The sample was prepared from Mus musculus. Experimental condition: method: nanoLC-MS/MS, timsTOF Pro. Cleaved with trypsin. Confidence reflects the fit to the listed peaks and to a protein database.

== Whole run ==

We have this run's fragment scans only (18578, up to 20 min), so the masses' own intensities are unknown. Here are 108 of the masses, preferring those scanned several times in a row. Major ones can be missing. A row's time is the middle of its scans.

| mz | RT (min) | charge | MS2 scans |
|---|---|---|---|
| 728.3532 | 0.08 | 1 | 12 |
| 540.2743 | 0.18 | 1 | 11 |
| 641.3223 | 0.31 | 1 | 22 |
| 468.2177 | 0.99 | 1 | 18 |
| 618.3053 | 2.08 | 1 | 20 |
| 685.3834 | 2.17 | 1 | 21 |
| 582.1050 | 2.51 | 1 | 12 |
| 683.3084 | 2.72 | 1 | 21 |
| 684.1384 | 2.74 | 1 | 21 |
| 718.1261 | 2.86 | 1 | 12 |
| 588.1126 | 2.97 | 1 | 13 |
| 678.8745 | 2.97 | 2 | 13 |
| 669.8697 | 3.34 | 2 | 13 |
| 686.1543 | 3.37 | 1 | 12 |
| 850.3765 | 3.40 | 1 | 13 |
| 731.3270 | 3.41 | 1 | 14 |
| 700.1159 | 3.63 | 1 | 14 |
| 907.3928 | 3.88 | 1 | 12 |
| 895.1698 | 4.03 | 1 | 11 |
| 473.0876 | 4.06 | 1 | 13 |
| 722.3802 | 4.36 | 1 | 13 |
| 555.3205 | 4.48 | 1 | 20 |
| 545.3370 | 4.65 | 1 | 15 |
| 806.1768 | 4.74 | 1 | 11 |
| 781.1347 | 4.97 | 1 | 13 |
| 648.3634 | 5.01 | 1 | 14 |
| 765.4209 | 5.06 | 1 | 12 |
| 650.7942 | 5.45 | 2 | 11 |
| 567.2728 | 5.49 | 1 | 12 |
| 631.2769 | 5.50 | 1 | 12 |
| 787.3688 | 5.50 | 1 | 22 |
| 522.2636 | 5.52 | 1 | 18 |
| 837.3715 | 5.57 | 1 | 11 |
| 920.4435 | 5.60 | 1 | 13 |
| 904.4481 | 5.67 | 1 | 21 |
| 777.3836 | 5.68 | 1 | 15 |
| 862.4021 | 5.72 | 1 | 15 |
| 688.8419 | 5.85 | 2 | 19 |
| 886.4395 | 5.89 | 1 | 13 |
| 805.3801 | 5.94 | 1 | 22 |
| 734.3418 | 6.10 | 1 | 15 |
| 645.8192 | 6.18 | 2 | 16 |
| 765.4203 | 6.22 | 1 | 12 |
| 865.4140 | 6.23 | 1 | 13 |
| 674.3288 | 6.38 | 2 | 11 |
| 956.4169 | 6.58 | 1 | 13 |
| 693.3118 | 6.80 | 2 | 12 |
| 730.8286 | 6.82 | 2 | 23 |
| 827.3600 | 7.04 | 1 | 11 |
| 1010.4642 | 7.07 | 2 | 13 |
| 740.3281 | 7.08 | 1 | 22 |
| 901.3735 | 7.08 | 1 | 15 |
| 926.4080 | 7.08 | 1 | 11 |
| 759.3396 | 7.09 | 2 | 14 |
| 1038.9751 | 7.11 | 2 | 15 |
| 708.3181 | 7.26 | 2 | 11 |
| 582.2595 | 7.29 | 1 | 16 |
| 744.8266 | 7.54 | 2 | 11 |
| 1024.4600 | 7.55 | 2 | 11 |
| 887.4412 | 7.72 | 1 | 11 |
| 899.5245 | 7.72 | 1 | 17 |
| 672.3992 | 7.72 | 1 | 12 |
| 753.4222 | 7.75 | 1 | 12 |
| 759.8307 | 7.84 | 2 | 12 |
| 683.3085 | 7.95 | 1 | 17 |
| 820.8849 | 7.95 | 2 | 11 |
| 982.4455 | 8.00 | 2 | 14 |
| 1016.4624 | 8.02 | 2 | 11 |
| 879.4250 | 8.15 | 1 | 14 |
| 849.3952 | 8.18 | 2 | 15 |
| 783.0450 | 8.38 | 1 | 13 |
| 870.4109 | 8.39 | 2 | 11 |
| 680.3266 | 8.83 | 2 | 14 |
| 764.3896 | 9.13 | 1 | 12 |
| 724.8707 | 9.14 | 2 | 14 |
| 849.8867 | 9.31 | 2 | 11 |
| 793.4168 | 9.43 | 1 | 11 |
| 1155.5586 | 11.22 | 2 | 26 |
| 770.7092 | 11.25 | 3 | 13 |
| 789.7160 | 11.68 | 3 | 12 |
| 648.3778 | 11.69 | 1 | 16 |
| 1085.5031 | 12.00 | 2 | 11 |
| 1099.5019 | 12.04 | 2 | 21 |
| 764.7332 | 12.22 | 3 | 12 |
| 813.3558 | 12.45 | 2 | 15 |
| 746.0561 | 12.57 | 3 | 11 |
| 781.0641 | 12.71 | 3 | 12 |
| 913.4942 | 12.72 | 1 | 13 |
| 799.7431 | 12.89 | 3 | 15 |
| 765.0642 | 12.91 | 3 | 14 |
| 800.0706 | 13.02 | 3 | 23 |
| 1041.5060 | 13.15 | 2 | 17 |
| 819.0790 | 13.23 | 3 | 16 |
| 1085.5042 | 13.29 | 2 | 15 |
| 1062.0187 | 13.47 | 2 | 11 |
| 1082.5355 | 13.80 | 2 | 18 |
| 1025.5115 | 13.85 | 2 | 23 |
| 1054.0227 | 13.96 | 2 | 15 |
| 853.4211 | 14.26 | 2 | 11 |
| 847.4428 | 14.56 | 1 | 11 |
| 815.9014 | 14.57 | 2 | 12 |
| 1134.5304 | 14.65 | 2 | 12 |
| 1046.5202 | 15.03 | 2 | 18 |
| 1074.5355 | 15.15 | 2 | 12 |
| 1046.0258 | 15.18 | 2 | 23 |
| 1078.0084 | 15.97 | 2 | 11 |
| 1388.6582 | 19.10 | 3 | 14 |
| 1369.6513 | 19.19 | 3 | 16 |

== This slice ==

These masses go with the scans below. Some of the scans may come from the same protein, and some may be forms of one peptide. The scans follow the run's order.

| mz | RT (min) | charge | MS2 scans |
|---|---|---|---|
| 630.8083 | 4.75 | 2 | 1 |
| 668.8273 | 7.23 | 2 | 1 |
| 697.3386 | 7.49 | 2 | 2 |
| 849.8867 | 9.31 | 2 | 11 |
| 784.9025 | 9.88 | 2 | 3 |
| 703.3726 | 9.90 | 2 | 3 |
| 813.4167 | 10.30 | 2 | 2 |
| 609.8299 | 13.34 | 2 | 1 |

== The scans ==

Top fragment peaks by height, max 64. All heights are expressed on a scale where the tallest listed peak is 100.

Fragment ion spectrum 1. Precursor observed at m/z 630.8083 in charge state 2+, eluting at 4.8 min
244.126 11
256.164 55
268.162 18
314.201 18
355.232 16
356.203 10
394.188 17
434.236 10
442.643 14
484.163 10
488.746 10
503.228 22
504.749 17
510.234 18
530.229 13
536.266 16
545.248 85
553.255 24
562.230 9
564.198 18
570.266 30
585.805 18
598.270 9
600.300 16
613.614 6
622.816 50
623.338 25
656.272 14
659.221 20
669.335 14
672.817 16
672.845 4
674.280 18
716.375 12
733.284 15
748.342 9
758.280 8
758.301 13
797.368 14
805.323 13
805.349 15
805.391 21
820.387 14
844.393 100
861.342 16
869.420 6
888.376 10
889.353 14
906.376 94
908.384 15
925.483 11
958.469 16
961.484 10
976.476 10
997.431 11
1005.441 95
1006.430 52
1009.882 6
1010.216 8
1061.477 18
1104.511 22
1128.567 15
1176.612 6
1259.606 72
Candidate peptides:
  [Carbamidomethyl]-VVVTMEHC[Carbamidomethyl]TK, probability 0.85
  none of these, probability 0.15
Source protein: Succinyl-CoA:3-ketoacid coenzyme A transferase 2A, mitochondrial (Oxct2a, Q9JJN4) (or a close relative)
Assigned peaks: 545.25 -> y4, 674.28 -> y5 +E, 805.32 -> y6 +M, 906.38 -> y7 +T, 1005.44 -> y8 +V, 503.23 -> y8++, 1104.51 -> y9 +V, 256.16 -> b2 +[Carbamidomethyl]-VV, 355.23 -> b3 +V, 656.27 -> y5-H2O, 888.38 -> y7-H2O, 889.35 -> y7-NH3

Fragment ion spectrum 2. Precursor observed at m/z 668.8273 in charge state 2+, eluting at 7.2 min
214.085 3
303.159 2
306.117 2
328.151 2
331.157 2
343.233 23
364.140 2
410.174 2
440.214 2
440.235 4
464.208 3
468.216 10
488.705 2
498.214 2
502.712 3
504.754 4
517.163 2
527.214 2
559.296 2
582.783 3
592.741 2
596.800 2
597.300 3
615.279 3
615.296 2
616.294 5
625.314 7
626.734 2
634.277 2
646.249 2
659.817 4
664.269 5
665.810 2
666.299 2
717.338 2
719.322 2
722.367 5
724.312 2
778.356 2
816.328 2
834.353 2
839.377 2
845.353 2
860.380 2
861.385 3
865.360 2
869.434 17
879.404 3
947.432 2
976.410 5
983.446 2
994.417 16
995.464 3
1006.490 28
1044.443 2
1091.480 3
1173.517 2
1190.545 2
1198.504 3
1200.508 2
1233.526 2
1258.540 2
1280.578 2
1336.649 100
Candidate peptides:
  SGSVHFYTDPVK, probability 0.99
Source protein: Succinyl-CoA:3-ketoacid coenzyme A transferase 2A, mitochondrial (Oxct2a, Q9JJN4) (or a close relative)
Assigned peaks: 343.23 -> y3 +PVK, 722.37 -> y6 +YTD, 869.43 -> y7 +F, 1006.49 -> y8 +H, 596.80 -> y10++ +SV, 625.31 -> y11++ +G, 331.16 -> b4, 468.22 -> b5 +H, 615.30 -> b6 +F, 778.36 -> b7 +Y, 879.40 -> b8 +T, 994.42 -> b9 +D, 1091.48 -> b10 +P, 1190.55 -> b11 +V, 214.09 -> b3-H2O, 861.39 -> b8-H2O, 976.41 -> b9-H2O, 488.71 -> b9-H2O++, 659.82 -> precursor-H2O++, 1336.65 -> precursor, 527.21 -> int FYTD, 597.30 -> y10++ 13C

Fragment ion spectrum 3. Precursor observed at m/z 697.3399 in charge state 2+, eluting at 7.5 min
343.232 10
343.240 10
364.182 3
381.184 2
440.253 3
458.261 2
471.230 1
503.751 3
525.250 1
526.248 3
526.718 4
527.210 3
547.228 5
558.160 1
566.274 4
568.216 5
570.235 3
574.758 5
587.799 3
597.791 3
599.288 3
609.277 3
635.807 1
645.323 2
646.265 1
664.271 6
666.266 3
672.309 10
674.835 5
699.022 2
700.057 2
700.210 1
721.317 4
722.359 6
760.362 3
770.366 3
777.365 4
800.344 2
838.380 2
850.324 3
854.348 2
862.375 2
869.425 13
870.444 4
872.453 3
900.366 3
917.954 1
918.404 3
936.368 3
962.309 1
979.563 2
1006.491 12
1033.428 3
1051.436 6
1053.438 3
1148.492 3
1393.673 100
Compared with scan 2, this peptide measures about 57.03 Da heavier. The peaks in common include that scan's y3, y6, y7 and y8. Moved by the same mass: scan 2's b5 to 525.25, b6 to 672.31, b9 to 1051.44, b10 to 1148.49.
Candidate peptides:
  [Carbamidomethyl]-SGSVHFYTDPVK, probability 0.65
  none of these, probability 0.35
Source protein: Succinyl-CoA:3-ketoacid coenzyme A transferase 2A, mitochondrial (Oxct2a, Q9JJN4) (or a close relative), if the peptide is right
Assigned peaks: 343.23 -> y3 +PVK, 458.26 -> y4 +D, 722.36 -> y6 +YT, 869.43 -> y7 +F, 1006.49 -> y8 +H, 503.75 -> y8++, 525.25 -> b5, 672.31 -> b6 +F, 1051.44 -> b9 +YTD, 1148.49 -> b10 +P, 574.76 -> b10++, 440.25 -> y4-H2O, 587.80 -> y10-H2O++, 918.40 -> b8-H2O, 1033.43 -> b9-H2O, 1393.67 -> precursor, 381.18 -> int GSVH, 471.23 -> int SVHF, 527.21 -> int FYTD

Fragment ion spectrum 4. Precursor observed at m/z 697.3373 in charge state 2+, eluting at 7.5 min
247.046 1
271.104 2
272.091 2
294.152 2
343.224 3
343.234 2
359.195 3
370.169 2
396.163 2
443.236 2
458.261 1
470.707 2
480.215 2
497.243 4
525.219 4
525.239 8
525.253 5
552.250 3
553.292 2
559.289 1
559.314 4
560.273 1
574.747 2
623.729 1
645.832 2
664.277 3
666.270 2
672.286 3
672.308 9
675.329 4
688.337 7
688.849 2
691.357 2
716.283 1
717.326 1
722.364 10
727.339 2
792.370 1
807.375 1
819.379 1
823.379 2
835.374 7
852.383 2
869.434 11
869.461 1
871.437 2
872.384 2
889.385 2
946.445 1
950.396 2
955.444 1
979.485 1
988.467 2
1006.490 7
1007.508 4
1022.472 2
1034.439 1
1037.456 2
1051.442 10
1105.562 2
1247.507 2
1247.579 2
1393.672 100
Compared with scan 2, the neutral mass is about 57.02 Da heavier. Shared peaks include scan 2's y3, y6, y7 and y8. Moved by the same mass: scan 2's b5 to 525.24, b6 to 672.31, b7 to 835.37, b9 to 1051.44, b11 to 1247.58.
Candidate peptides:
  [Carbamidomethyl]-SGSVHFYTDPVK, probability 0.70
  none of these, probability 0.30
Source protein: Succinyl-CoA:3-ketoacid coenzyme A transferase 2A, mitochondrial (Oxct2a, Q9JJN4) (or a close relative), if the peptide is right
Assigned peaks: 343.23 -> y3 +PVK, 458.26 -> y4 +D, 559.31 -> y5 +T, 722.36 -> y6 +Y, 869.43 -> y7 +F, 1006.49 -> y8 +H, 1105.56 -> y9 +V, 553.29 -> y9++, 525.24 -> b5, 672.31 -> b6 +F, 835.37 -> b7 +Y, 1051.44 -> b9 +TD, 574.75 -> b10++ +P, 1247.58 -> b11 +V, 271.10 -> b3-H2O, 370.17 -> b4-H2O, 497.24 -> a5, 807.38 -> a7, 688.34 -> precursor-H2O++, 1393.67 -> precursor

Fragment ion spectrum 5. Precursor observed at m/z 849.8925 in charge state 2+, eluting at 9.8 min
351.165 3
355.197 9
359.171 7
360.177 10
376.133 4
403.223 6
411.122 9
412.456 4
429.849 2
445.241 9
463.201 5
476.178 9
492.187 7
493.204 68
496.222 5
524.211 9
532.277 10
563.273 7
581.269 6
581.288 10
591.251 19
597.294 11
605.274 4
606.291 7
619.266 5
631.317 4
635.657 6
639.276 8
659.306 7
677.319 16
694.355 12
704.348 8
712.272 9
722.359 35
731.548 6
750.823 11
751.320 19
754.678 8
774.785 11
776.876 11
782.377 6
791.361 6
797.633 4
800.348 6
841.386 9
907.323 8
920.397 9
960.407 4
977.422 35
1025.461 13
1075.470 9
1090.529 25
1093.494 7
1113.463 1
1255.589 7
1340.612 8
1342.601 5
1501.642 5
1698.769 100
Candidate peptides:
  VVC[Carbamidomethyl]SYLGENALC[Carbamidomethyl]E[Carbamidomethyl]K, probability 0.70
  none of these, probability 0.30
Source protein: Succinyl-CoA:3-ketoacid coenzyme A transferase 2A, mitochondrial (Oxct2a, Q9JJN4) (or a close relative), if the peptide is right
Assigned peaks: 493.20 -> y3 +C[Carbamidomethyl]E[Carbamidomethyl]K, 606.29 -> y4 +L, 677.32 -> y5 +A, 791.36 -> y6 +N, 920.40 -> y7 +E, 977.42 -> y8 +G, 1090.53 -> y9 +L, 1340.61 -> y11 +SY, 750.82 -> y12++ +C[Carbamidomethyl], 800.35 -> y13++ +V, 359.17 -> b3 +VVC[Carbamidomethyl], 722.36 -> b6 +SYL, 1093.49 -> b10, 476.18 -> y3-NH3, 659.31 -> y5-H2O, 960.41 -> y8-NH3, 591.25 -> b5-H2O, 704.35 -> b6-H2O, 1075.47 -> b10-H2O, 694.36 -> a6, 841.39 -> precursor-NH3++, 1698.77 -> precursor, 524.21 -> int C[Carbamidomethyl]SYL, 751.32 -> y12++ 13C

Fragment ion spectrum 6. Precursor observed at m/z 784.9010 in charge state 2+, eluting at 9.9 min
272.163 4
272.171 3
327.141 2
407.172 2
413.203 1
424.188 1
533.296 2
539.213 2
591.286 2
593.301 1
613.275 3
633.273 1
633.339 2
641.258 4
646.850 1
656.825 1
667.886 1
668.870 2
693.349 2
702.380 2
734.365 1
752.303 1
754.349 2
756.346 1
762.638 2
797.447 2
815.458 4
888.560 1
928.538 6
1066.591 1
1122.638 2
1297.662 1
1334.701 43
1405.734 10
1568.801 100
Candidate peptides:
  YAPDGHLITLSEPR, probability 0.99
Source protein: Succinyl-CoA:3-ketoacid coenzyme A transferase 2A, mitochondrial (Oxct2a, Q9JJN4) (or a close relative)
Assigned peaks: 272.17 -> y2 +PR, 702.38 -> y6, 815.46 -> y7 +I, 928.54 -> y8 +L, 533.30 -> y9++ +H, 1122.64 -> y10 +G, 1334.70 -> y12 +PD, 1405.73 -> y13 +A, 641.26 -> b6, 754.35 -> b7 +L, 1297.66 -> b12, 797.45 -> y7-H2O, 1568.80 -> precursor

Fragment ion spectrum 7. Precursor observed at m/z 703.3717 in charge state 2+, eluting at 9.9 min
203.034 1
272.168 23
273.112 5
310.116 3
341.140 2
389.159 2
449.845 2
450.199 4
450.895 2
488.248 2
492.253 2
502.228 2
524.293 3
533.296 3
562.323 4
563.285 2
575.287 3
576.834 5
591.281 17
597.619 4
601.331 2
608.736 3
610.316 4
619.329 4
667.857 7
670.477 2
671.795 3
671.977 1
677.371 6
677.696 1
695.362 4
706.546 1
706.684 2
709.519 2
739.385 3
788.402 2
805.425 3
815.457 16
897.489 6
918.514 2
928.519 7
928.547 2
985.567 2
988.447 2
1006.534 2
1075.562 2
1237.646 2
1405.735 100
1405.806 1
Relative to scan 6, this peptide measures about 163.06 Da lighter. Shared peaks include that scan's y2, y7, y8 and y9++. Shifted by that mass: scan 6's b7 to 591.28 (b6 here).
Candidate peptides:
  APDGHLITLSEPR, probability 0.99
Source protein: Succinyl-CoA:3-ketoacid coenzyme A transferase 2A, mitochondrial (Oxct2a, Q9JJN4) (or a close relative)
Assigned peaks: 272.17 -> y2 +PR, 488.25 -> y4 +SE, 601.33 -> y5 +L, 815.46 -> y7 +IT, 928.55 -> y8 +L, 533.30 -> y9++ +H, 1237.65 -> y11 +DG, 619.33 -> y11++, 667.86 -> y12++ +P, 341.14 -> b4, 591.28 -> b6 +HL, 805.43 -> b8 +IT, 918.51 -> b9 +L, 524.29 -> y9-H2O++, 610.32 -> y11-H2O++, 1405.74 -> precursor, 310.12 -> int DGH

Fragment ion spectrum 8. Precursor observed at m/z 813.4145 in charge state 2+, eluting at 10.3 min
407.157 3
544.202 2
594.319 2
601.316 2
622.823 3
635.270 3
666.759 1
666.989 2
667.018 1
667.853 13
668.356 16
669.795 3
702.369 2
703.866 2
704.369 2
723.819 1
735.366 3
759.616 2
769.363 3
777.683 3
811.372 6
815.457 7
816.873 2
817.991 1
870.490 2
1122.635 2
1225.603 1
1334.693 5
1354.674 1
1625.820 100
Candidate peptides:
  [Carbamidomethyl]-YAPDGHLITLSEPR, probability 0.35
  none of these, probability 0.65
Source protein: Succinyl-CoA:3-ketoacid coenzyme A transferase 2A, mitochondrial (Oxct2a, Q9JJN4) (or a close relative), if the peptide is right
Assigned peaks: 601.32 -> y5, 702.37 -> y6 +T, 815.46 -> y7 +I, 1122.64 -> y10 +GHL, 1334.69 -> y12 +PD, 667.85 -> y12++, 811.37 -> b7, 1225.60 -> b11, 1354.67 -> b12 +E, 1625.82 -> precursor, 668.36 -> y12++ 13C

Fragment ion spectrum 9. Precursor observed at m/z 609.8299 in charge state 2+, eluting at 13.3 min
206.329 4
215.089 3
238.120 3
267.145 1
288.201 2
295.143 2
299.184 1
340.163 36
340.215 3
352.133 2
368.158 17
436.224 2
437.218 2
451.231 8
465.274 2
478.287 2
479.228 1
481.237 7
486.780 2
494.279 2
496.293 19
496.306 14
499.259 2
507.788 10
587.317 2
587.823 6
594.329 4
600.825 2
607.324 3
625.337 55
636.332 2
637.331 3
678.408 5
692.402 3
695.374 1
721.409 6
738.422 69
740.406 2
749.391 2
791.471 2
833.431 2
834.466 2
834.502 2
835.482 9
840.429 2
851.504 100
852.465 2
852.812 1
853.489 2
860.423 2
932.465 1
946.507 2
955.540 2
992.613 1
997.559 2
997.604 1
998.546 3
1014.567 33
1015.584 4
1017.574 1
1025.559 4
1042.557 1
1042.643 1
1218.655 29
Candidate peptides:
  [Carbamidomethyl]-FYLLEHAIR, probability 0.80
  none of these, probability 0.20
Source protein: Succinyl-CoA:3-ketoacid coenzyme A transferase 2A, mitochondrial (Oxct2a, Q9JJN4) (or a close relative), if the peptide is right
Assigned peaks: 288.20 -> y2 +IR, 496.29 -> y4 +HA, 625.34 -> y5 +E, 738.42 -> y6 +L, 851.50 -> y7 +L, 1014.57 -> y8 +Y, 507.79 -> y8++, 368.16 -> b2 +[Carbamidomethyl]-FY, 481.24 -> b3 +L, 594.33 -> b4 +L, 860.42 -> b6 +EH, 478.29 -> y4-H2O, 607.32 -> y5-H2O, 340.16 -> a2, 600.83 -> precursor-H2O++, 1218.66 -> precursor, 451.23 -> int LEHA

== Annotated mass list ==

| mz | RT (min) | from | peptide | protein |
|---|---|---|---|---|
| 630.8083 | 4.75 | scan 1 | [Carbamidomethyl]-VVVTMEHC[Carbamidomethyl]TK | Oxct2a (or a close relative) |
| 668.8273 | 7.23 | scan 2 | SGSVHFYTDPVK | Oxct2a (or a close relative) |
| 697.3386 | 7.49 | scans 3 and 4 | [Carbamidomethyl]-SGSVHFYTDPVK (uncertain) | Oxct2a (or a close relative), if the peptide is right |
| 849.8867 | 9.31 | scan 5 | VVC[Carbamidomethyl]SYLGENALC[Carbamidomethyl]E[Carbamidomethyl]K (uncertain) | Oxct2a (or a close relative), if the peptide is right |
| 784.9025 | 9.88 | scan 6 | YAPDGHLITLSEPR | Oxct2a (or a close relative) |
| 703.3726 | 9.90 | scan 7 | APDGHLITLSEPR | Oxct2a (or a close relative) |
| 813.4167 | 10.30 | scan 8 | [Carbamidomethyl]-YAPDGHLITLSEPR (only a guess) | Oxct2a (or a close relative), if the peptide is right |
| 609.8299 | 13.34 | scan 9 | [Carbamidomethyl]-FYLLEHAIR (uncertain) | Oxct2a (or a close relative), if the peptide is right |

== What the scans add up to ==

- Scans 1, 2, 6 and 7: 4 peptides of Succinyl-CoA:3-ketoacid coenzyme A transferase 2A, mitochondrial (Oxct2a, Q9JJN4). These scans cover residues 37-48, 174-187 and 435-444 of its 520 residues. Each could also come from a close relative. Scans 3, 4, 5, 8 and 9 may belong here too.